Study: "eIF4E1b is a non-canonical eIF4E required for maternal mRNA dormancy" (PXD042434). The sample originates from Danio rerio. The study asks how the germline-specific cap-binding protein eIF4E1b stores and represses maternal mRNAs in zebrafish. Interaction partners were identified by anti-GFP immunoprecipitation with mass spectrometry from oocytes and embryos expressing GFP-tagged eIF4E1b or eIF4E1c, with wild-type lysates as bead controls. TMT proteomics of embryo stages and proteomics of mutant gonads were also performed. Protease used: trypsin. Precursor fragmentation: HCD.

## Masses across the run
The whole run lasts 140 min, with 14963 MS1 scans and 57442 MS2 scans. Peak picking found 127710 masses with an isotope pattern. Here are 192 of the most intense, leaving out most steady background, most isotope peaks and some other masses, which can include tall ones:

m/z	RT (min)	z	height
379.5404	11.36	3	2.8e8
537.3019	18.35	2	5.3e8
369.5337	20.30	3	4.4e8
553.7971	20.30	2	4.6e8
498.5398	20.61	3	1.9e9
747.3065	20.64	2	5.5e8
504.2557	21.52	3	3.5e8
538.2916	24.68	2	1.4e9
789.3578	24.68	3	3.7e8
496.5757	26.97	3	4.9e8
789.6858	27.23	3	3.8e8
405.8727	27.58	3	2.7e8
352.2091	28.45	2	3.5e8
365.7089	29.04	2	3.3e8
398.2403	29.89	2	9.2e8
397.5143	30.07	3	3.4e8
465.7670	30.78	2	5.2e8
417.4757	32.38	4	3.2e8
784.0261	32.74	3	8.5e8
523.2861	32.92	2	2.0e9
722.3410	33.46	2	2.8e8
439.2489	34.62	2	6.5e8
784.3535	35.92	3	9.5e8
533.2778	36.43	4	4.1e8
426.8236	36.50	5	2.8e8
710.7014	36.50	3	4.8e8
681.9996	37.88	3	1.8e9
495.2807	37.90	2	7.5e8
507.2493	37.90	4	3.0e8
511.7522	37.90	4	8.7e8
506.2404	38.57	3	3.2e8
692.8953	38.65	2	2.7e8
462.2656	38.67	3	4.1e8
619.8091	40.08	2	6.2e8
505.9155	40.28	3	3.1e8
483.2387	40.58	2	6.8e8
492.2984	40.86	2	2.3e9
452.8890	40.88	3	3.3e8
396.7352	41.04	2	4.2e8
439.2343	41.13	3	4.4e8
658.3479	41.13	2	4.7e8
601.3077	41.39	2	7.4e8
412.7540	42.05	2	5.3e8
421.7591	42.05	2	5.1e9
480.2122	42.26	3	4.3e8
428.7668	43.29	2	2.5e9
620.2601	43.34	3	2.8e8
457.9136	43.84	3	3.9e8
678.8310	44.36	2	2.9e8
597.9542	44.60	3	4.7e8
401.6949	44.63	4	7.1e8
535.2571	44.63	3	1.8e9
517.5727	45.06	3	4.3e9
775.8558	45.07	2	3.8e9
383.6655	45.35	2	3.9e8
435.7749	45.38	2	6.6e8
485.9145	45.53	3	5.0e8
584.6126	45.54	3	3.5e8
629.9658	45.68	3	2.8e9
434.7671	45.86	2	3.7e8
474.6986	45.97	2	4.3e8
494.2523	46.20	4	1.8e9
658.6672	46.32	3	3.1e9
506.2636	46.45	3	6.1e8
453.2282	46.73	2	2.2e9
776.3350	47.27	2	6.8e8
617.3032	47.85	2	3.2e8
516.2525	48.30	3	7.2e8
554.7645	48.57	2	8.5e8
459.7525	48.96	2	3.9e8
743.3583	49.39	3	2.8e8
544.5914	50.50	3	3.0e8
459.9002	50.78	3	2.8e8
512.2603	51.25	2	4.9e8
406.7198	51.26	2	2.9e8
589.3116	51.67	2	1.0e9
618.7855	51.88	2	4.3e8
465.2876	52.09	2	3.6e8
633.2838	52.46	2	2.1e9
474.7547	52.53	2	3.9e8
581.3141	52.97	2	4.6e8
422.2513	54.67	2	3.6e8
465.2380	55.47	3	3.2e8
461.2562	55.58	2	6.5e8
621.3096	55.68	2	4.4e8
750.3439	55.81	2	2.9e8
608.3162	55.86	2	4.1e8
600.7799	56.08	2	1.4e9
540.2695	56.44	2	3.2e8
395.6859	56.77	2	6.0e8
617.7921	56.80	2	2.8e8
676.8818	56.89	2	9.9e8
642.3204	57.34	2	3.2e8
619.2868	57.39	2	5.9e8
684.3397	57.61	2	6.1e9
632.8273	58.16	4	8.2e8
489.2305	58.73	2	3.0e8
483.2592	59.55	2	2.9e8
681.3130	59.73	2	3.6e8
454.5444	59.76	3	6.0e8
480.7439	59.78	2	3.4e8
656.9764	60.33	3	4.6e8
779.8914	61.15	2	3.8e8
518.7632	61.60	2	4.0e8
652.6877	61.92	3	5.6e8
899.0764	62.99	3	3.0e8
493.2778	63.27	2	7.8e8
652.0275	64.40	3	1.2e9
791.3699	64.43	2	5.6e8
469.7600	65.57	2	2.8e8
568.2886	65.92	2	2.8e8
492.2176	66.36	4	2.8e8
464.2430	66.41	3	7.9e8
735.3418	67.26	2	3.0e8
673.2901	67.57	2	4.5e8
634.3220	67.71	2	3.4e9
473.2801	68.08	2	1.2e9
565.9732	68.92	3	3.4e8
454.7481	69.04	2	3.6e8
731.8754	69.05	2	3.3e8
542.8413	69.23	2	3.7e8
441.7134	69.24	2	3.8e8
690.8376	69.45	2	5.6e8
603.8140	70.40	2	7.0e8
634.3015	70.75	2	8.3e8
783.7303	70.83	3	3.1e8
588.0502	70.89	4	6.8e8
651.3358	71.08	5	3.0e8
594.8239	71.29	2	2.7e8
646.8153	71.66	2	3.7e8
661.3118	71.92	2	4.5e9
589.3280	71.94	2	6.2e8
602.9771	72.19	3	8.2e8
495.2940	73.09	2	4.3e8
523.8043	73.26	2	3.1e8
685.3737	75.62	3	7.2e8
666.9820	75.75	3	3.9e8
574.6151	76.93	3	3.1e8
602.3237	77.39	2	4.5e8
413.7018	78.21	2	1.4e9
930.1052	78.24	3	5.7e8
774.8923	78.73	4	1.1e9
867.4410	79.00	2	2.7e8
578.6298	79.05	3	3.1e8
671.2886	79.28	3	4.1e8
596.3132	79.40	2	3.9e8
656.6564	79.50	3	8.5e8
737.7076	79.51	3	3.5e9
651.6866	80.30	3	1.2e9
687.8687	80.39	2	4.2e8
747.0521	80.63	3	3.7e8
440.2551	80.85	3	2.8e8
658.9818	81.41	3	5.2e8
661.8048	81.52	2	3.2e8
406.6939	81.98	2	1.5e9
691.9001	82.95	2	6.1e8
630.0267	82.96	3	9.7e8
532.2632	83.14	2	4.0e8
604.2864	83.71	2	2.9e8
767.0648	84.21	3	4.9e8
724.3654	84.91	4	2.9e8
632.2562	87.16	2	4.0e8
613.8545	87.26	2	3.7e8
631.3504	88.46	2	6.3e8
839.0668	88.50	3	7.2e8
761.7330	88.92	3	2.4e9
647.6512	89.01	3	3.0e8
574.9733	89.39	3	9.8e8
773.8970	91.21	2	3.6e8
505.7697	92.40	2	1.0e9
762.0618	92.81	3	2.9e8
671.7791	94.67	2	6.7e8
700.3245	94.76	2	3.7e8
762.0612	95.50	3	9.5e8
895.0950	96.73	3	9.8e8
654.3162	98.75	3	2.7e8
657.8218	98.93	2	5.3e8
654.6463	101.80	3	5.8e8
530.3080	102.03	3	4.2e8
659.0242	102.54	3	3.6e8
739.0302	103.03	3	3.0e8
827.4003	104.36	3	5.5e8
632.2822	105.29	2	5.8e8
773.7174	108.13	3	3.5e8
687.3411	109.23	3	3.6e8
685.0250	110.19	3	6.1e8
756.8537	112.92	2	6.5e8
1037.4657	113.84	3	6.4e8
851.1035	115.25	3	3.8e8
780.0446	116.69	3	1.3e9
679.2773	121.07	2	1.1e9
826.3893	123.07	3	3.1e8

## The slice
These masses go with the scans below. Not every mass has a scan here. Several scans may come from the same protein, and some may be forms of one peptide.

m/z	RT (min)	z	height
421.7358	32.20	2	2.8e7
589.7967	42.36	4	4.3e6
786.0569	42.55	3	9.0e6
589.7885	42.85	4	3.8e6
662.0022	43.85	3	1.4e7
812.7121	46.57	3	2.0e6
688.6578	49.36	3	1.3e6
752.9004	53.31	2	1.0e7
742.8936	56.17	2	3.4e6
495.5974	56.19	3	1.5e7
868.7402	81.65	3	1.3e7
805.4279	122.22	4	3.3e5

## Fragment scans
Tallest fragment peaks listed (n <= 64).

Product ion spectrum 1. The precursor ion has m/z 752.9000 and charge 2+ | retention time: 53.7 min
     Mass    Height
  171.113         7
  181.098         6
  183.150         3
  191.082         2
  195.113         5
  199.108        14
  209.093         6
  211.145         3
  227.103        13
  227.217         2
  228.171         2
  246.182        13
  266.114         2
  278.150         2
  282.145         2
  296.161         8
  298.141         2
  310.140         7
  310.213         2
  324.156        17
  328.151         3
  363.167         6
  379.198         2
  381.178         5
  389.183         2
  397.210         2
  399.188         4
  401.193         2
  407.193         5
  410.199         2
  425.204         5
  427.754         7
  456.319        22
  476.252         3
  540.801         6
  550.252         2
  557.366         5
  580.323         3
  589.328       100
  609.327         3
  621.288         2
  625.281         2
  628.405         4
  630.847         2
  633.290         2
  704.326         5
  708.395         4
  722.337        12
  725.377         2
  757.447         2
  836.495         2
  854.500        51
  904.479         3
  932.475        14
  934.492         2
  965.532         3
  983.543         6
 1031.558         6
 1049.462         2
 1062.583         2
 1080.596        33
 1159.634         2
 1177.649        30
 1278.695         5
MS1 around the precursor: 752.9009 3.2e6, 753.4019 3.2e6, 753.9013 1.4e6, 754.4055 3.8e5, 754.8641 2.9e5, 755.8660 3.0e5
Assignments: {"int(PI-CO)": 183.150, "int(PP)": 195.113, "a2": 199.108, "b2-H2O": 209.093, "int(PI)": 211.145, "b2": 227.103, "y2-H2O": 228.171, "y2": 246.182, "int(PTP-H2O)": 278.150, "int(PTP)": 296.161, "int(PEA)": 298.141, "b3-H2O": 310.140, "int(PIV)": 310.213, "int(PPE)": 324.156, "b3": 328.151, "a4": 397.210, "int(PEAT)": 399.188, "b4-H2O": 407.193, "b4": 425.204, "y8 2+": 427.754, "y4": 456.319, "y10 2+": 540.801, "int(PPEPE)": 550.252, "y5": 557.366, "y11-H2O 2+": 580.323, "y11 2+": 589.328, "int(PEATPI)": 609.327, "int(PPEPEA)": 621.288, "int(PEPEAT)": 625.281, "y6": 628.405, "y12-H2O 2+": 630.847, "b6-H2O": 633.290, "y7": 757.447, "y8-H2O": 836.495, "y8": 854.500, "y9-H2O": 965.532, "y9": 983.543, "y10-H2O": 1062.583, "y10": 1080.596, "y11-H2O": 1159.634, "y11": 1177.649, "y12": 1278.695}
Plausible peptides:
1. EPTPPEPEATPIVK	near certain, 99%
Source protein: Eukaryotic translation initiation factor 4 gamma 1-like isoform X1 (eif4g1b, A0AC58HE06)

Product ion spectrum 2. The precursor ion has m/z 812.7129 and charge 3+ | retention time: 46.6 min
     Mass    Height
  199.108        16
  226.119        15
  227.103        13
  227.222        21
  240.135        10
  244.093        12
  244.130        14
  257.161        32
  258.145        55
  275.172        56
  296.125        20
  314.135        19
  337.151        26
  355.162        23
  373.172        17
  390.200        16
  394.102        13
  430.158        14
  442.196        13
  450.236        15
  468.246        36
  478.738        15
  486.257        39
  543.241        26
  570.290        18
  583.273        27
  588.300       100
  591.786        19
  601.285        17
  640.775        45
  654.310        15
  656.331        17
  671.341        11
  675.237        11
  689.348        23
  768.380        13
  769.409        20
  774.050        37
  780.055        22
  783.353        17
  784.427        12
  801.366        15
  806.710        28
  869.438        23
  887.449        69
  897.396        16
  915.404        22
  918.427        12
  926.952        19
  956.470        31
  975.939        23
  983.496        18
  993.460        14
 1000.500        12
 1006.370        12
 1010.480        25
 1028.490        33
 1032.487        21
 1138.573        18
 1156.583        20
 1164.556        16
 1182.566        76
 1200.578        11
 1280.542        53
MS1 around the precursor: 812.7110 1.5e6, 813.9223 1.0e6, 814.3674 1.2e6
Assignments: {"int(PT)": 199.108, "int(PE)": 227.103, "int(EN)": 244.093, "int(DK)": 244.130, "y2-H2O": 257.161, "y2-NH3": 258.145, "y2": 275.172, "int(PTD-H2O)": 296.125, "int(PTD)": 314.135, "b3-H2O": 355.162, "b3": 373.172, "y3": 390.200, "int(PES(ph))": 394.102, "int(DAEN)": 430.158, "int(PTDQ)": 442.196, "b4-H2O": 468.246, "y9-H3PO4 2+": 478.738, "b4": 486.257, "y5-H2O": 570.290, "b5-H2O": 583.273, "y5": 588.300, "y11-H3PO4 2+": 591.786, "b5": 601.285, "y11 2+": 640.775, "b6-H2O": 654.310, "y6-H2O": 671.341, "y6": 689.348, "prec-H3PO4 3+": 780.055, "b7-H2O": 783.353, "b7": 801.366, "prec-H2O 3+": 806.710, "y8-H2O": 869.438, "y8": 887.449, "b8-H2O": 897.396, "b8": 915.404, "y16 2+": 918.427, "y17-H3PO4 2+": 926.952, "y9-H3PO4": 956.470, "y17 2+": 975.939, "y18-H3PO4 2+": 983.496, "a9": 1000.500, "b9-H2O": 1010.480, "b9": 1028.490, "y18 2+": 1032.487, "b10-H2O": 1138.573, "b10": 1156.583, "y11-H3PO4": 1182.566, "y11": 1280.542}
Plausible peptides:
1. EDKLDAENIKPES(ph)PTTPTDQK	near certain, 99%
Source protein: Eukaryotic translation initiation factor 4 gamma 1-like isoform X1 (eif4g1b, A0AC58HE06)

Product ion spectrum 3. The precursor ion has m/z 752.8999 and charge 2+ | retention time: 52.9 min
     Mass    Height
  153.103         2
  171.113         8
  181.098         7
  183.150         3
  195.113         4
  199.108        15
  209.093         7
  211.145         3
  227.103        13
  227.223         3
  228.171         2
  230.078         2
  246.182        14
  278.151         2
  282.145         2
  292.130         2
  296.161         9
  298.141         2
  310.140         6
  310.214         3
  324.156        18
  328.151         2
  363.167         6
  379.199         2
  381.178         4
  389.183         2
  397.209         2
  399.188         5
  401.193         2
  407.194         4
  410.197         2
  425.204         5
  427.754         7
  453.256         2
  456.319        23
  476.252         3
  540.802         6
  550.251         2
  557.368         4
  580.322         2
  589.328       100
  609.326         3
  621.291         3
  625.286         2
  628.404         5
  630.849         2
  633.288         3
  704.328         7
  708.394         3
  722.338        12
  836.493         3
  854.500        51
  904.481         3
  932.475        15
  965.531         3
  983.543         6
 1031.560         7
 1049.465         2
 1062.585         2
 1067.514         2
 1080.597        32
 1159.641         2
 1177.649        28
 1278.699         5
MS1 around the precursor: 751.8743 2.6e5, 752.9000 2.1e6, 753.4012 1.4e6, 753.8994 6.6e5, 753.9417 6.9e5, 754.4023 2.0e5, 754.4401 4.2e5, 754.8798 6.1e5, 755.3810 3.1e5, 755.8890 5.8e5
Same precursor as scan 1. Shared peaks include that scan's y8, y8 2+, y9, y10, y10 2+, y11, y11 2+ and y12.
Assignments: {"int(PI-CO)": 183.150, "int(PP)": 195.113, "a2": 199.108, "b2-H2O": 209.093, "int(PI)": 211.145, "b2": 227.103, "y2-H2O": 228.171, "y2": 246.182, "int(PTP-H2O)": 278.151, "int(PTP)": 296.161, "int(PEA)": 298.141, "b3-H2O": 310.140, "int(PIV)": 310.214, "int(PPE)": 324.156, "b3": 328.151, "a4": 397.209, "int(PEAT)": 399.188, "b4-H2O": 407.194, "b4": 425.204, "y8 2+": 427.754, "y4": 456.319, "y10 2+": 540.802, "int(PPEPE)": 550.251, "y5": 557.368, "y11-H2O 2+": 580.322, "y11 2+": 589.328, "int(PEATPI)": 609.326, "int(PPEPEA)": 621.291, "int(PEPEAT)": 625.286, "y6": 628.404, "y12-H2O 2+": 630.849, "b6-H2O": 633.288, "y8-H2O": 836.493, "y8": 854.500, "y9-H2O": 965.531, "y9": 983.543, "y10-H2O": 1062.585, "y10": 1080.597, "y11-H2O": 1159.641, "y11": 1177.649, "y12": 1278.699}
Plausible peptides:
1. EPTPPEPEATPIVK	near certain, 99%
Source protein: Eukaryotic translation initiation factor 4 gamma 1-like isoform X1 (eif4g1b, A0AC58HE06)

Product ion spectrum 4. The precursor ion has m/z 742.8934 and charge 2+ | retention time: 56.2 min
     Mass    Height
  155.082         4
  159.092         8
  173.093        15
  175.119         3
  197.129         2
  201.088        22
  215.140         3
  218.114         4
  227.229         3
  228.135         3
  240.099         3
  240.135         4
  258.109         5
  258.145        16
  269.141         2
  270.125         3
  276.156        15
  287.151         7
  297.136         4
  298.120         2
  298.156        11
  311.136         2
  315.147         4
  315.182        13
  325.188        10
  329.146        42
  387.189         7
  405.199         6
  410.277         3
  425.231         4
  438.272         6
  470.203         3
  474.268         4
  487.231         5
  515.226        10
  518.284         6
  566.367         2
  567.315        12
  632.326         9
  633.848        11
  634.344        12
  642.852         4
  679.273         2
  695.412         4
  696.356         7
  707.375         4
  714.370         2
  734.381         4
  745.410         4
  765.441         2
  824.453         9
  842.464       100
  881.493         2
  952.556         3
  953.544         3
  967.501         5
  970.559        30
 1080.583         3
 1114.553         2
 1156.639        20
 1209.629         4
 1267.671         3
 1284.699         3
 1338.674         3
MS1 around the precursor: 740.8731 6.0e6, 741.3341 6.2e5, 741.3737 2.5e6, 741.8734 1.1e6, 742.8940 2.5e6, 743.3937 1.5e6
Assignments: {"imm W": 159.092, "a2": 173.093, "b2": 201.088, "int(LN)": 228.135, "int(EQ-H2O)": 240.099, "int(EQ)": 258.109, "y2-H2O": 258.145, "y2": 276.156, "int(QW-CO)": 287.151, "b3-H2O": 311.136, "int(QW)": 315.147, "int(WK)": 315.182, "int(PLN)": 325.188, "b3": 329.146, "y3-H2O": 387.189, "y3": 405.199, "int(PLNL)": 438.272, "a4": 487.231, "b4": 515.226, "y4": 518.284, "int(PLNLE)": 567.315, "y5": 632.326, "y10-H2O 2+": 633.848, "y10-NH3 2+": 634.344, "y10 2+": 642.852, "int(PLNLEE)": 696.356, "y11 2+": 707.375, "prec-NH3 2+": 734.381, "y6": 745.410, "y7-H2O": 824.453, "y7": 842.464, "y8-H2O": 952.556, "b8": 967.501, "y8": 970.559, "b9": 1080.583, "y9": 1156.639, "b10": 1209.629, "y10-NH3": 1267.671, "y10": 1284.699, "b11": 1338.674}
Plausible peptides:
1. AEQWKPLNLEEK	near certain, 99%
Source protein: Eukaryotic translation initiation factor 4 gamma 1-like isoform X1 (eif4g1b, A0AC58HE06)

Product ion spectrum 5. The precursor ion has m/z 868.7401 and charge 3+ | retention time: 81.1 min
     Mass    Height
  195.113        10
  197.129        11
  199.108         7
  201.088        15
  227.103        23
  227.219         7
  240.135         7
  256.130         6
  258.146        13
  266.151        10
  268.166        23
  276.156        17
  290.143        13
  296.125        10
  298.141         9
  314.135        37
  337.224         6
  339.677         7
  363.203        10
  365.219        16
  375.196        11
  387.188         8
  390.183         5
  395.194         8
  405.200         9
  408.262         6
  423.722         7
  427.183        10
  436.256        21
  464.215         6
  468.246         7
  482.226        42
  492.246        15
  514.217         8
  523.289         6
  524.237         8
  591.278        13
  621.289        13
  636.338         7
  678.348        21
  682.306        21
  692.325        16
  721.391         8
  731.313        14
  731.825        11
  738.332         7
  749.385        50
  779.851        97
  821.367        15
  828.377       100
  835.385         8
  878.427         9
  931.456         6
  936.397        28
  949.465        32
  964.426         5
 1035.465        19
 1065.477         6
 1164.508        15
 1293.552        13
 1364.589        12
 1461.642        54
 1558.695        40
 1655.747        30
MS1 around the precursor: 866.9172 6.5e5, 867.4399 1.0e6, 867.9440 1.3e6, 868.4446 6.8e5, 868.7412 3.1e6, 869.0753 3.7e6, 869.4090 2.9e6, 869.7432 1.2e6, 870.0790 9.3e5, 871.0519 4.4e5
Assignments: {"int(PP)": 195.113, "int(PV)": 197.129, "int(EP-CO)": 199.108, "b2": 201.088, "int(EP)": 227.103, "int(SPA)": 256.130, "y2-H2O": 258.146, "int(PAP)": 266.151, "int(APV)": 268.166, "y2": 276.156, "int(PES-H2O)": 296.125, "b3": 298.141, "int(PES)": 314.135, "int(APPP)": 363.203, "int(PAPV)": 365.219, "y3-H2O": 387.188, "int(PPAE)": 395.194, "y3": 405.200, "b4": 427.183, "int(PAPVA)": 436.256, "int(PESPA)": 482.226, "int(PPPAE)": 492.246, "b5": 514.217, "int(PPAEE)": 524.237, "y4": 591.278, "int(PPPAEE)": 621.289, "b7": 682.306, "y5": 692.325, "y13 2+": 779.851, "y6": 821.367, "y14 2+": 828.377, "b9": 878.427, "b10-H2O": 931.456, "y7": 936.397, "b10": 949.465, "y8": 1035.465, "y9": 1164.508, "y10": 1293.552, "y11": 1364.589, "y12": 1461.642, "y13": 1558.695, "y14": 1655.747}
Plausible peptides:
1. AEPESPAPVAPPPAEEVDETWEEK	near certain, 99%
Source protein: Eukaryotic translation initiation factor 4 gamma 1-like isoform X1 (eif4g1b, A0AC58HE06)

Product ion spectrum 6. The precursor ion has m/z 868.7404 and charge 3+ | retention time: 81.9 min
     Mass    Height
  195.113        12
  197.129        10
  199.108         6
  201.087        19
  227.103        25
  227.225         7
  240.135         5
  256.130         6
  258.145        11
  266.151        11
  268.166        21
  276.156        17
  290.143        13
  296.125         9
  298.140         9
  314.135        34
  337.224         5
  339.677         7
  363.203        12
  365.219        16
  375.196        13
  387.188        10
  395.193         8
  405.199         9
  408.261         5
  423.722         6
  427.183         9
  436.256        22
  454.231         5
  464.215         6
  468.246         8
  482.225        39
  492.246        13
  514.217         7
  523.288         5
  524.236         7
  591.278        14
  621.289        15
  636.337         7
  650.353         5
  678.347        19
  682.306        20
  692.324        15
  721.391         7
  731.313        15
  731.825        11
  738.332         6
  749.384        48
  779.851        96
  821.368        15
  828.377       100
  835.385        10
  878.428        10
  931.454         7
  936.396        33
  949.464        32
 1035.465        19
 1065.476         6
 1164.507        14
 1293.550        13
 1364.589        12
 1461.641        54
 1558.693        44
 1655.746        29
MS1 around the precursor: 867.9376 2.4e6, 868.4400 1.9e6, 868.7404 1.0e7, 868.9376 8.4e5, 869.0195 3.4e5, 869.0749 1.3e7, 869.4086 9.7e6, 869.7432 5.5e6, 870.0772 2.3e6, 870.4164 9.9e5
The same precursor as scan 5. Recurring here: that scan's y9, y10, y11, y12, y13, y13 2+, y14 and y14 2+.
Assignments: {"int(PP)": 195.113, "int(PV)": 197.129, "int(EP-CO)": 199.108, "b2": 201.087, "int(EP)": 227.103, "int(SPA)": 256.130, "y2-H2O": 258.145, "int(PAP)": 266.151, "int(APV)": 268.166, "y2": 276.156, "int(PES-H2O)": 296.125, "b3": 298.140, "int(PES)": 314.135, "int(APPP)": 363.203, "int(PAPV)": 365.219, "y3-H2O": 387.188, "int(PPAE)": 395.193, "y3": 405.199, "b4": 427.183, "int(PAPVA)": 436.256, "int(PESPA)": 482.225, "int(PPPAE)": 492.246, "b5": 514.217, "int(PPAEE)": 524.236, "y4": 591.278, "int(PPPAEE)": 621.289, "b7": 682.306, "y5": 692.324, "y13 2+": 779.851, "y6": 821.368, "y14 2+": 828.377, "b9": 878.428, "b10-H2O": 931.454, "y7": 936.396, "b10": 949.464, "y8": 1035.465, "y9": 1164.507, "y10": 1293.550, "y11": 1364.589, "y12": 1461.641, "y13": 1558.693, "y14": 1655.746}
Plausible peptides:
1. AEPESPAPVAPPPAEEVDETWEEK	near certain, 99%
Source protein: Eukaryotic translation initiation factor 4 gamma 1-like isoform X1 (eif4g1b, A0AC58HE06)

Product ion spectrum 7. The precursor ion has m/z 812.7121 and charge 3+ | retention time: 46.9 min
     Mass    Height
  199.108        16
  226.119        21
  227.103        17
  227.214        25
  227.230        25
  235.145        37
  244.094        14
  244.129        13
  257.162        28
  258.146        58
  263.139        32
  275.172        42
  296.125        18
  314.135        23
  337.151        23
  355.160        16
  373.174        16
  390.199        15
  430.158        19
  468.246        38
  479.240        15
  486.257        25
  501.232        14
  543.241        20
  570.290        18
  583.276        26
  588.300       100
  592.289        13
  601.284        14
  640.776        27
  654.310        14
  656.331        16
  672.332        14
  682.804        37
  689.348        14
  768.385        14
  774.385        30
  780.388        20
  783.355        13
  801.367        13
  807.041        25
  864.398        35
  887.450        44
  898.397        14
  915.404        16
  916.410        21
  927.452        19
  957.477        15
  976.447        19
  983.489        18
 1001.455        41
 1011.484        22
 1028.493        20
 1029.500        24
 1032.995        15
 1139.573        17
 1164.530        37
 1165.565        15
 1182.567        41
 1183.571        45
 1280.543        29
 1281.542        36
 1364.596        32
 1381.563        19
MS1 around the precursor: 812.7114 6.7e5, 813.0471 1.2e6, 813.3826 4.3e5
The same precursor as scan 2 and at about the same time. Shared peaks include scan 2's b9, y2, y3, y5, y6, y8, y11 and y11 2+.
Assignments: {"int(PT)": 199.108, "int(PE)": 227.103, "int(EN)": 244.094, "int(DK)": 244.129, "y2-H2O": 257.162, "y2-NH3": 258.146, "y2": 275.172, "int(PTD-H2O)": 296.125, "int(PTD)": 314.135, "b3-H2O": 355.160, "b3": 373.174, "y3": 390.199, "int(DAEN)": 430.158, "b4-H2O": 468.246, "b4": 486.257, "y5-H2O": 570.290, "b5-H2O": 583.276, "y5": 588.300, "b5": 601.284, "y11 2+": 640.776, "b6-H2O": 654.310, "y6": 689.348, "b7-H2O": 783.355, "b7": 801.367, "prec-NH3 3+": 807.041, "y8": 887.450, "b8": 915.404, "b16-NH3 2+": 916.410, "y18-H3PO4 2+": 983.489, "b9": 1028.493, "b9 iso1": 1029.500, "y11-H3PO4": 1182.567, "y11-H3PO4 iso1": 1183.571, "y11": 1280.543, "y11 iso1": 1281.542}
Plausible peptides:
1. EDKLDAENIKPES(ph)PTTPTDQK	near certain, 99%
Source protein: Eukaryotic translation initiation factor 4 gamma 1-like isoform X1 (eif4g1b, A0AC58HE06)

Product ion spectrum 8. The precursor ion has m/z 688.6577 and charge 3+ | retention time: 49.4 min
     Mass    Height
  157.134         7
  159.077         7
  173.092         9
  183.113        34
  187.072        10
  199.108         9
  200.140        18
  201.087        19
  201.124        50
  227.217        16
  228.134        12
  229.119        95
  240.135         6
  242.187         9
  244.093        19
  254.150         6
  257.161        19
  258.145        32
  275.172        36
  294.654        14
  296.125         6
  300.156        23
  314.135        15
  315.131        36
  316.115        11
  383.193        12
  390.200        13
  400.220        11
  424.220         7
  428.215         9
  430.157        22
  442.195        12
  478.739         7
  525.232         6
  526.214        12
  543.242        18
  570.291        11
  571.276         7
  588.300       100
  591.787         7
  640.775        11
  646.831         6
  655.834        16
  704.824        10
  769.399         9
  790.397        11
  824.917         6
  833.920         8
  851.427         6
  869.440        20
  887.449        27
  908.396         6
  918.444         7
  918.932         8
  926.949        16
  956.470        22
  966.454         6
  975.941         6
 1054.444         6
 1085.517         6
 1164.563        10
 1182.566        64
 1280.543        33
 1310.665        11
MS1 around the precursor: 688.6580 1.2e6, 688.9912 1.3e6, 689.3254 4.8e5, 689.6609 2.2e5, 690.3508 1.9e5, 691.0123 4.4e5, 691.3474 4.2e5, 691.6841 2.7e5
Against scan 7, this peptide measures about 372.16 Da lighter. The peaks in common include scan 7's y2, y3, y5, y8, y11 and y11 2+. Moved by the same mass: scan 7's b5 to 229.119 (b2 here), b8 to 543.242 (b5 here).
Assignments: {"int(DA-CO)": 159.077, "int(AE-CO)": 173.092, "int(DA)": 187.072, "int(PT)": 199.108, "int(NI-CO)": 200.140, "int(AE)": 201.087, "a2": 201.124, "int(NI)": 228.134, "b2": 229.119, "int(IK)": 242.187, "int(EN)": 244.093, "y2-H2O": 257.161, "y2-NH3": 258.145, "y2": 275.172, "y5 2+": 294.654, "int(PTD-H2O)": 296.125, "b3": 300.156, "int(PTD)": 314.135, "int(AEN)": 315.131, "int(DAE)": 316.115, "y3": 390.200, "int(AENI)": 428.215, "int(DAEN)": 430.157, "int(PTDQ)": 442.195, "y9-H3PO4 2+": 478.739, "b5-H2O": 525.232, "b5-NH3": 526.214, "b5": 543.242, "y5-H2O": 570.291, "y5-NH3": 571.276, "y5": 588.300, "y11-H3PO4 2+": 591.787, "y11 2+": 640.775, "y12-H3PO4 2+": 655.834, "y12 2+": 704.824, "y14-H3PO4 2+": 769.399, "y7": 790.397, "y15-H3PO4 2+": 833.920, "y8-H2O": 869.440, "y8": 887.449, "y17-H3PO4 2+": 926.949, "y9-H3PO4": 956.470, "y17 2+": 975.941, "y9": 1054.444, "y10-H3PO4": 1085.517, "y11-H3PO4": 1182.566, "y11": 1280.543, "y12-H3PO4": 1310.665}
Plausible peptides:
1. LDAENIKPES(ph)PTTPTDQK	near certain, 98%
Source protein: Eukaryotic translation initiation factor 4 gamma 1-like isoform X1 (eif4g1b, A0AC58HE06)

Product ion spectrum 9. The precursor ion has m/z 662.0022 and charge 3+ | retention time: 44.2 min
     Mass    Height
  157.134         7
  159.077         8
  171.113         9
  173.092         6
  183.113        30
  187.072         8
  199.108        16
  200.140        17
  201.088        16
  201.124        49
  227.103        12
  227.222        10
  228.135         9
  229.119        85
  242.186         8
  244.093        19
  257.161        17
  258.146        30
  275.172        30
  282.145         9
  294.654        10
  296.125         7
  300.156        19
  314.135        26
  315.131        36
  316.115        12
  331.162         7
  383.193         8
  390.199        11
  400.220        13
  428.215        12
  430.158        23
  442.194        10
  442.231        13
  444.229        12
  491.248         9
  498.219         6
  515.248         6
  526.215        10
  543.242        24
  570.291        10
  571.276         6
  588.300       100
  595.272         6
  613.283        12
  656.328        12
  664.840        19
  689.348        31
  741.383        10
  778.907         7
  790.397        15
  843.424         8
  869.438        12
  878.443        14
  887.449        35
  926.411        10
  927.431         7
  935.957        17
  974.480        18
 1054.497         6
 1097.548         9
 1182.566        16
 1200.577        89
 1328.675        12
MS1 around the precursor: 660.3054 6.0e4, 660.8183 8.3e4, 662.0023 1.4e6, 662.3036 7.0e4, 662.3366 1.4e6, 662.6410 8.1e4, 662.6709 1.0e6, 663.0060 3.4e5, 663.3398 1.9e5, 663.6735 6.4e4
Against scan 8, this peptide measures about 79.97 Da lighter. Shared peaks include scan 8's b3, b5, y2, y3, y5, y5 2+, y7 and y8. Moved by the same mass, divided by the ion's charge: that scan's y9 to 974.480, y11 to 1200.577, y12 2+ to 664.840, y17 2+ to 935.957.
Assignments: {"int(DA-CO)": 159.077, "int(PT-CO)": 171.113, "int(AE-CO)": 173.092, "int(DA)": 187.072, "int(PT)": 199.108, "int(NI-CO)": 200.140, "int(AE)": 201.088, "a2": 201.124, "int(PE)": 227.103, "int(NI)": 228.135, "b2": 229.119, "int(IK)": 242.186, "int(EN)": 244.093, "y2-H2O": 257.161, "y2-NH3": 258.146, "y2": 275.172, "b3-H2O": 282.145, "y5 2+": 294.654, "int(PES-H2O)": 296.125, "b3": 300.156, "int(PES)": 314.135, "int(AEN)": 315.131, "int(DAE)": 316.115, "y3": 390.199, "int(AENI)": 428.215, "int(DAEN)": 430.158, "int(PTDQ)": 442.194, "int(KPES)": 442.231, "y8 2+": 444.229, "y4": 491.248, "a5": 515.248, "b5-NH3": 526.215, "b5": 543.242, "y5-H2O": 570.291, "y5-NH3": 571.276, "y5": 588.300, "int(PESPTT)": 613.283, "b6": 656.328, "y12 2+": 664.840, "y6": 689.348, "y7": 790.397, "y8-H2O": 869.438, "y16 2+": 878.443, "y8": 887.449, "y17 2+": 935.957, "y9": 974.480, "b10": 1097.548, "y11-H2O": 1182.566, "y11": 1200.577, "y12": 1328.675}
Plausible peptides:
1. LDAENIKPESPTTPTDQK	near certain, 99%
Source protein: Eukaryotic translation initiation factor 4 gamma 1-like isoform X1 (eif4g1b, A0AC58HE06)

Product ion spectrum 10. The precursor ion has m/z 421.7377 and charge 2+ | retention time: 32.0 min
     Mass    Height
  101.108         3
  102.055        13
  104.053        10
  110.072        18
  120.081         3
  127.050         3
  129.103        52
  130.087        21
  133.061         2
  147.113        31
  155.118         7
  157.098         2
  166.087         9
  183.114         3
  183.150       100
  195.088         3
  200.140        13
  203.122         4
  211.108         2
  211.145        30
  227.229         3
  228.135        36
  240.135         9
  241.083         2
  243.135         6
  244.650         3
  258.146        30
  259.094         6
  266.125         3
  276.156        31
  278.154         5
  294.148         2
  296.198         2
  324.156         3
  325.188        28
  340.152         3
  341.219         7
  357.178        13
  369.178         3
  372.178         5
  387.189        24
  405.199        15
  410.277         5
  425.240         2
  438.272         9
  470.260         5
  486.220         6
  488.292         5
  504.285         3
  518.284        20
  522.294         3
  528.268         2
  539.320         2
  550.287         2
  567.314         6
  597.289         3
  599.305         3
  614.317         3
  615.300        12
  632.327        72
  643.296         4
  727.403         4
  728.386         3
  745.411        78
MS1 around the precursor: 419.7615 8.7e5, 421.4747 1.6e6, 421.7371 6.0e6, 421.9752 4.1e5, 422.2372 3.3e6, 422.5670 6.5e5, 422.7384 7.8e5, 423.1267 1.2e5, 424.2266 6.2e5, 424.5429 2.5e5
Against scan 4, the neutral mass is about 642.31 Da lighter. Shared peaks include scan 4's y2, y3, y4, y5 and y6. Moved by the same mass: that scan's b8 to 325.188 (b3 here), b9 to 438.272 (b4 here), b10 to 567.314 (b5 here).
Assignments: {"imm K": 101.108, "imm E": 102.055, "y1-H2O": 129.103, "y1-NH3": 130.087, "y1": 147.113, "a2": 183.150, "int(LN-CO)": 200.140, "b2": 211.145, "int(LN)": 228.135, "int(EE-H2O)": 241.083, "int(LE)": 243.135, "y2-H2O": 258.146, "int(EE)": 259.094, "y2": 276.156, "b3": 325.188, "int(LNL)": 341.219, "int(NLE)": 357.178, "int(LEE)": 372.178, "y3-H2O": 387.189, "y3": 405.199, "a4": 410.277, "b4": 438.272, "int(LNLE)": 470.260, "int(NLEE)": 486.220, "y4": 518.284, "a5": 539.320, "b5-NH3": 550.287, "b5": 567.314, "y5-H2O": 614.317, "y5-NH3": 615.300, "y5": 632.327, "y6-H2O": 727.403, "y6-NH3": 728.386, "y6": 745.411}
Plausible peptides:
1. PLNLEEK	very likely, 90%
Source protein: Eukaryotic translation initiation factor 4 gamma 1-like isoform X1 (eif4g1b, A0AC58HE06)

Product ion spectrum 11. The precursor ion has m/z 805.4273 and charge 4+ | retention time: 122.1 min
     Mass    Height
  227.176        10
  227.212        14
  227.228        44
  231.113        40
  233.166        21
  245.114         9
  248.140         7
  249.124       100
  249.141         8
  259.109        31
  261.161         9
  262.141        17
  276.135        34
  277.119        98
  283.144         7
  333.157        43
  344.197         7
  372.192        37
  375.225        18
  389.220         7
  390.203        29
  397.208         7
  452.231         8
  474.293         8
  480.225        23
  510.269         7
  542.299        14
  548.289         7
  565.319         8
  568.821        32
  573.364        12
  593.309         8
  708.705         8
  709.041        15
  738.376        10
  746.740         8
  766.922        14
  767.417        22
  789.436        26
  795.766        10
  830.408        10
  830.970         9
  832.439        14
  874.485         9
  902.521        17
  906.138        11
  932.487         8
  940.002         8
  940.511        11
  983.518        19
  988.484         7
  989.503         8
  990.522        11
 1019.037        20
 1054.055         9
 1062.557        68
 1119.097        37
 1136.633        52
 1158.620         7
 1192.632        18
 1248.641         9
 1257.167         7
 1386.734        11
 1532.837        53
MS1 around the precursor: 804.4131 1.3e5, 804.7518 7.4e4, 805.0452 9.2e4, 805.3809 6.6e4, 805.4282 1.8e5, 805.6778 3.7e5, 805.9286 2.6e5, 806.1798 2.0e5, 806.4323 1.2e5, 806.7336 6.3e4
Assignments: {"int(LL)": 227.176, "int(FL-CO)": 233.166, "y2-NH3": 245.114, "int(FQ-CO)": 248.140, "a2": 249.124, "b2-H2O": 259.109, "int(FL)": 261.161, "y2": 262.141, "int(FQ)": 276.135, "b2": 277.119, "int(GFQ)": 333.157, "b3-H2O": 372.192, "y3": 375.225, "int(QFI)": 389.220, "b3": 390.203, "int(PEGL)": 397.208, "y4": 474.293, "int(GFQF)": 480.225, "b5-H2O": 542.299, "y10 2+": 568.821, "y5": 573.364, "y20 3+": 708.705, "y20 3+ iso1": 709.041, "y14 2+": 766.922, "y14 2+ iso1": 767.417, "y7": 789.436, "y15 2+": 830.970, "y16 2+": 874.485, "y8": 902.521, "y25 3+": 906.138, "y17 2+": 940.002, "y17 2+ iso1": 940.511, "y18 2+": 983.518, "y19 2+": 1019.037, "y20 2+": 1062.557, "y21 2+": 1119.097, "y10": 1136.633, "y22 2+": 1192.632, "y14": 1532.837}
Plausible peptides:
1. EFLLGFQFISASMSKPEGLPHITDVVLDK	near certain, 99%
Source protein: Eukaryotic translation initiation factor 4 gamma 1-like isoform X1 (eif4g1b, A0AC58HE06)

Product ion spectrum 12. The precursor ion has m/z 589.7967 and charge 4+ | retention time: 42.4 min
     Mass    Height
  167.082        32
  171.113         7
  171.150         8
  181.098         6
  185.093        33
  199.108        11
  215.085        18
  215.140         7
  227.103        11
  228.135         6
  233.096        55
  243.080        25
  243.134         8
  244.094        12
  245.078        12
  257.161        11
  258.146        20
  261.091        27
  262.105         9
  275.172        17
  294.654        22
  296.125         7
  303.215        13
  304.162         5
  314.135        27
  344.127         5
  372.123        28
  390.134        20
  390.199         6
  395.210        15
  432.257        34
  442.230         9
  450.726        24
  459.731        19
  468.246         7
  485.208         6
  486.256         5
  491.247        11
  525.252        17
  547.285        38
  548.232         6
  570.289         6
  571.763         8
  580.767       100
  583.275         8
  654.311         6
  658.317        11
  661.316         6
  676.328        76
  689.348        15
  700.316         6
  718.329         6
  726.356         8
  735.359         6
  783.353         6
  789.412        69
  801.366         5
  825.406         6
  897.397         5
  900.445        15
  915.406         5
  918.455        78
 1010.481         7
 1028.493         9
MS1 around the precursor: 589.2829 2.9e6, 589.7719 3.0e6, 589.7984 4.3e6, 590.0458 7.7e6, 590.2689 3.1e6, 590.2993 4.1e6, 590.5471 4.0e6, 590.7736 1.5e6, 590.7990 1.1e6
Against scan 7, this peptide measures about 79.96 Da lighter. Shared peaks include scan 7's b4, b7, b8, b9, y2, y3 and y6.
Assignments: {"b2": 245.078, "y2-H2O": 257.161, "y2-NH3": 258.146, "y2": 275.172, "y5 2+": 294.654, "y3": 390.199, "b4-H2O": 468.246, "b4": 486.256, "y4": 491.247, "y5-H2O": 570.289, "b5-H2O": 583.275, "b6-H2O": 654.311, "y6": 689.348, "b13-H2O 2+": 726.356, "b13 2+": 735.359, "b7-H2O": 783.353, "b7": 801.366, "b15-H2O 2+": 825.406, "b8-H2O": 897.397, "b8": 915.406, "b9-H2O": 1010.481, "b9": 1028.493}
Plausible peptides:
1. EDKLDAENIKPESPTTPTDQK	near certain, 99%
Source protein: Eukaryotic translation initiation factor 4 gamma 1-like isoform X1 (eif4g1b, A0AC58HE06)

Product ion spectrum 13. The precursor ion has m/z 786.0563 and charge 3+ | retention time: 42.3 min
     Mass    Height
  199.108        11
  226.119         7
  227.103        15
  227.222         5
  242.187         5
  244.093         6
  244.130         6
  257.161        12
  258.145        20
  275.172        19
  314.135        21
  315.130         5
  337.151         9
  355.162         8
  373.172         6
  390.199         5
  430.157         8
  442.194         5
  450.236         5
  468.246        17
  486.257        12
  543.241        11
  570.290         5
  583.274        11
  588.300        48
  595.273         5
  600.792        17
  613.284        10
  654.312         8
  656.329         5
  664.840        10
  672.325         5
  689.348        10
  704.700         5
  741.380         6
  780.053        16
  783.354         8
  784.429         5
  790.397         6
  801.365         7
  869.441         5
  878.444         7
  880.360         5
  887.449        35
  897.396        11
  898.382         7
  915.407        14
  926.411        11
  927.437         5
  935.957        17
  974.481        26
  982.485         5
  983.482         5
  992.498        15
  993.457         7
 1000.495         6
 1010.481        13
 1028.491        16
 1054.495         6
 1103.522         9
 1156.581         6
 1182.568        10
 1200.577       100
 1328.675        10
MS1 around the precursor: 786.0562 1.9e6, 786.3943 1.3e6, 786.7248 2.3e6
Same neutral mass as scan 12, in a different charge state and at about the same time. Recurring here: that scan's b4, b7, b8, b9, y2, y3 and y6.
Assignments: {"int(PT)": 199.108, "int(PE)": 227.103, "int(KL)": 242.187, "int(EN)": 244.093, "int(DK)": 244.130, "y2-H2O": 257.161, "y2-NH3": 258.145, "y2": 275.172, "int(PES)": 314.135, "int(AEN)": 315.130, "b3-H2O": 355.162, "b3": 373.172, "y3": 390.199, "int(DAEN)": 430.157, "int(PTDQ)": 442.194, "b4-H2O": 468.246, "b4": 486.257, "y5-H2O": 570.290, "b5-H2O": 583.274, "y5": 588.300, "y11 2+": 600.792, "int(PESPTT)": 613.284, "b6-H2O": 654.312, "y12-NH3 2+": 656.329, "y12 2+": 664.840, "b6": 672.325, "y6": 689.348, "y19 3+": 704.700, "prec-H2O 3+": 780.053, "b7-H2O": 783.354, "y7": 790.397, "b7": 801.365, "y8-H2O": 869.441, "y16 2+": 878.444, "y8": 887.449, "b8-H2O": 897.396, "b8-NH3": 898.382, "b8": 915.407, "y17-NH3 2+": 927.437, "y17 2+": 935.957, "y9": 974.481, "y18 2+": 992.498, "a9": 1000.495, "b9-H2O": 1010.481, "b9": 1028.491, "y10": 1103.522, "b10": 1156.581, "y11-H2O": 1182.568, "y11": 1200.577, "y12": 1328.675}
Plausible peptides:
1. EDKLDAENIKPESPTTPTDQK	near certain, 99%
Source protein: Eukaryotic translation initiation factor 4 gamma 1-like isoform X1 (eif4g1b, A0AC58HE06)

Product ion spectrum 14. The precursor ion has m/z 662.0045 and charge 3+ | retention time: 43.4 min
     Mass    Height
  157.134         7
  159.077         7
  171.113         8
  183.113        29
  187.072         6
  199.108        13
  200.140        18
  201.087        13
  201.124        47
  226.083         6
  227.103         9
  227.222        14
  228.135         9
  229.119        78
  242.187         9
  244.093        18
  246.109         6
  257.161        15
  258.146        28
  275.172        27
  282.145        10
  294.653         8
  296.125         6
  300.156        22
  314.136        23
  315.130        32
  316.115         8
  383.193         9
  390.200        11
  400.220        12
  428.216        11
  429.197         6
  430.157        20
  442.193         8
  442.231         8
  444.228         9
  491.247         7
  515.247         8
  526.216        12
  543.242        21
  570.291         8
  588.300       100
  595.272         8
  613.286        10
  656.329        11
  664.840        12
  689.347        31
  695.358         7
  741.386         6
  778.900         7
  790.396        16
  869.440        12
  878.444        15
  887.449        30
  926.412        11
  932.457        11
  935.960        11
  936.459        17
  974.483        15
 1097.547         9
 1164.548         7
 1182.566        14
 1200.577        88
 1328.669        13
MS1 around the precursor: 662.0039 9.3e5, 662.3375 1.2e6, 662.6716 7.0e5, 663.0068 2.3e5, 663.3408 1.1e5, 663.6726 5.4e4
Same precursor as scan 9. Recurring here: that scan's y8, y8 2+, y9, y11, y12, y12 2+, y16 2+ and y17 2+.
Assignments: {"int(DA-CO)": 159.077, "int(PT-CO)": 171.113, "int(DA)": 187.072, "int(PT)": 199.108, "int(NI-CO)": 200.140, "int(AE)": 201.087, "a2": 201.124, "int(EN-H2O)": 226.083, "int(PE)": 227.103, "int(NI)": 228.135, "b2": 229.119, "int(IK)": 242.187, "int(EN)": 244.093, "y2-H2O": 257.161, "y2-NH3": 258.146, "y2": 275.172, "b3-H2O": 282.145, "y5 2+": 294.653, "int(PES-H2O)": 296.125, "b3": 300.156, "int(PES)": 314.136, "int(AEN)": 315.130, "int(DAE)": 316.115, "y3": 390.200, "int(AENI)": 428.216, "b4": 429.197, "int(DAEN)": 430.157, "int(PTDQ)": 442.193, "int(KPES)": 442.231, "y8 2+": 444.228, "y4": 491.247, "a5": 515.247, "b5-NH3": 526.216, "b5": 543.242, "y5-H2O": 570.291, "y5": 588.300, "int(PESPTT)": 613.286, "b6": 656.329, "y12 2+": 664.840, "y6": 689.347, "y7": 790.396, "y8-H2O": 869.440, "y16 2+": 878.444, "y8": 887.449, "y17 2+": 935.960, "y17 2+ iso1": 936.459, "y9": 974.483, "b10": 1097.547, "y11-H2O": 1182.566, "y11": 1200.577, "y12": 1328.669}
Plausible peptides:
1. LDAENIKPESPTTPTDQK	near certain, 99%
Source protein: Eukaryotic translation initiation factor 4 gamma 1-like isoform X1 (eif4g1b, A0AC58HE06)

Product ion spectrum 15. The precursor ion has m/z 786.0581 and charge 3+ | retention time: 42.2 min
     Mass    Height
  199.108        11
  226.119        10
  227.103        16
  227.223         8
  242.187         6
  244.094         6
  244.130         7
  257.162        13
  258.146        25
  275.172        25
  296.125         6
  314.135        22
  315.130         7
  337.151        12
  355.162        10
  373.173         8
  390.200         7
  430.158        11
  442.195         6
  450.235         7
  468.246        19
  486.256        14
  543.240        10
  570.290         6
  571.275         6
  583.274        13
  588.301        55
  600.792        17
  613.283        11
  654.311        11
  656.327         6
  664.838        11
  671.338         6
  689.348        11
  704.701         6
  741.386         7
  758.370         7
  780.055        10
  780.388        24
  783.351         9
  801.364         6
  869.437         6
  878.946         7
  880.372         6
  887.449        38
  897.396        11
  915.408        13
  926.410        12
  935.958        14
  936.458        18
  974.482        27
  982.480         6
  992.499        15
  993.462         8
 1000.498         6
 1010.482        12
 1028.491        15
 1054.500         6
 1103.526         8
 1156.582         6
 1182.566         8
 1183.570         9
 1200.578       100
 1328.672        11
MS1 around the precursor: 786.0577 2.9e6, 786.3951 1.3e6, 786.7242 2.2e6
The same neutral mass as scan 12, in a different charge state and at about the same time. The peaks in common include scan 12's b4, b7, b8, b9, y2, y3 and y6.
Assignments: {"int(PT)": 199.108, "int(PE)": 227.103, "int(KL)": 242.187, "int(EN)": 244.094, "int(DK)": 244.130, "y2-H2O": 257.162, "y2-NH3": 258.146, "y2": 275.172, "int(PES-H2O)": 296.125, "int(PES)": 314.135, "int(AEN)": 315.130, "b3-H2O": 355.162, "b3": 373.173, "y3": 390.200, "int(DAEN)": 430.158, "int(PTDQ)": 442.195, "b4-H2O": 468.246, "b4": 486.256, "y5-H2O": 570.290, "y5-NH3": 571.275, "b5-H2O": 583.274, "y5": 588.301, "y11 2+": 600.792, "int(PESPTT)": 613.283, "b6-H2O": 654.311, "y12-NH3 2+": 656.327, "y12 2+": 664.838, "y6-H2O": 671.338, "y6": 689.348, "y19 3+": 704.701, "prec-H2O 3+": 780.055, "prec-NH3 3+": 780.388, "b7-H2O": 783.351, "b7": 801.364, "y8-H2O": 869.437, "y8": 887.449, "b8-H2O": 897.396, "b8": 915.408, "y17 2+": 935.958, "y17 2+ iso1": 936.458, "y9": 974.482, "y18 2+": 992.499, "a9": 1000.498, "b9-H2O": 1010.482, "b9": 1028.491, "y10": 1103.526, "b10": 1156.582, "y11-H2O": 1182.566, "y11-H2O iso1": 1183.570, "y11": 1200.578, "y12": 1328.672}
Plausible peptides:
1. EDKLDAENIKPESPTTPTDQK	near certain, 99%
Source protein: Eukaryotic translation initiation factor 4 gamma 1-like isoform X1 (eif4g1b, A0AC58HE06)

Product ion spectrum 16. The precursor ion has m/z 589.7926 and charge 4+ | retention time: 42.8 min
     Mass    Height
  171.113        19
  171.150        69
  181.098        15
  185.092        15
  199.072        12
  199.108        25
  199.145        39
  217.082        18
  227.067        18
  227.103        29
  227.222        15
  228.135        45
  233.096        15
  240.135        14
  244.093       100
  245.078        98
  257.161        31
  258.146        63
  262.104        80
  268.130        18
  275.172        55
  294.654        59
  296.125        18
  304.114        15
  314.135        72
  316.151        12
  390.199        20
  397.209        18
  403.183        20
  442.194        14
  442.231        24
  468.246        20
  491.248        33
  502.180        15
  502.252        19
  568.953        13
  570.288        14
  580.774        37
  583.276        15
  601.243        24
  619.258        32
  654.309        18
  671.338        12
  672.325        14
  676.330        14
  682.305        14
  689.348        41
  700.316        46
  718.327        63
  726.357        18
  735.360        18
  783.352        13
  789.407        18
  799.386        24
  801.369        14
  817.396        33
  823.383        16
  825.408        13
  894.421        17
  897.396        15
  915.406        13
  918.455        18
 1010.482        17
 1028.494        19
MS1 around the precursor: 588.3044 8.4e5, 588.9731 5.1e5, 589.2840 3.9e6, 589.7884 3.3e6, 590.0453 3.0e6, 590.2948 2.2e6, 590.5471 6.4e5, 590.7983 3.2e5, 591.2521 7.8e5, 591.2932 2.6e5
The same neutral mass as scan 13, in a different charge state. Shared peaks include scan 13's b6, b7, b8, b9, y2, y3 and y6.
Assignments: {"a2": 217.082, "b2-H2O": 227.067, "b2": 245.078, "y2-H2O": 257.161, "y2-NH3": 258.146, "y2": 275.172, "y5 2+": 294.654, "int(PES-H2O)": 296.125, "int(PES)": 314.135, "y3": 390.199, "int(PTTP)": 397.209, "int(PTDQ)": 442.194, "int(KPES)": 442.231, "b4-H2O": 468.246, "y4": 491.248, "y5-H2O": 570.288, "b5-H2O": 583.276, "b6-H2O": 654.309, "y6-H2O": 671.338, "b6": 672.325, "y6": 689.348, "b13-H2O 2+": 726.357, "b13 2+": 735.360, "b7-H2O": 783.352, "b7": 801.369, "b15-H2O 2+": 825.408, "b8-H2O": 897.396, "b8": 915.406, "b9-H2O": 1010.482, "b9": 1028.494}
Plausible peptides:
1. EDKLDAENIKPESPTTPTDQK	near certain, 99%
Source protein: Eukaryotic translation initiation factor 4 gamma 1-like isoform X1 (eif4g1b, A0AC58HE06)

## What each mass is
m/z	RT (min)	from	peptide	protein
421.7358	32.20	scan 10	PLNLEEK	eif4g1b
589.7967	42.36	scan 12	EDKLDAENIKPESPTTPTDQK	eif4g1b
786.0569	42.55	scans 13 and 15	EDKLDAENIKPESPTTPTDQK	eif4g1b
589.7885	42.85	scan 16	EDKLDAENIKPESPTTPTDQK	eif4g1b
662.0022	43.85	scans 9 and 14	LDAENIKPESPTTPTDQK	eif4g1b
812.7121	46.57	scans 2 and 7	EDKLDAENIKPES(ph)PTTPTDQK	eif4g1b
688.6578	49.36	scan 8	LDAENIKPES(ph)PTTPTDQK	eif4g1b
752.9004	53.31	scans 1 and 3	EPTPPEPEATPIVK	eif4g1b
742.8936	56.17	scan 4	AEQWKPLNLEEK	eif4g1b
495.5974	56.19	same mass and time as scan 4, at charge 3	AEQWKPLNLEEK	eif4g1b
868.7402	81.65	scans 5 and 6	AEPESPAPVAPPPAEEVDETWEEK	eif4g1b
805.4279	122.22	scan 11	EFLLGFQFISASMSKPEGLPHITDVVLDK	eif4g1b

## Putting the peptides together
- Scans 1, 2, 3, 4, 5, 6, 7, 8, 9, 10, 11, 12, 13, 14, 15 and 16: 7 peptides of Eukaryotic translation initiation factor 4 gamma 1-like isoform X1 (eif4g1b, A0AC58HE06). These scans cover residues 602-660, 665-676 and 682-710 of its 1693 residues.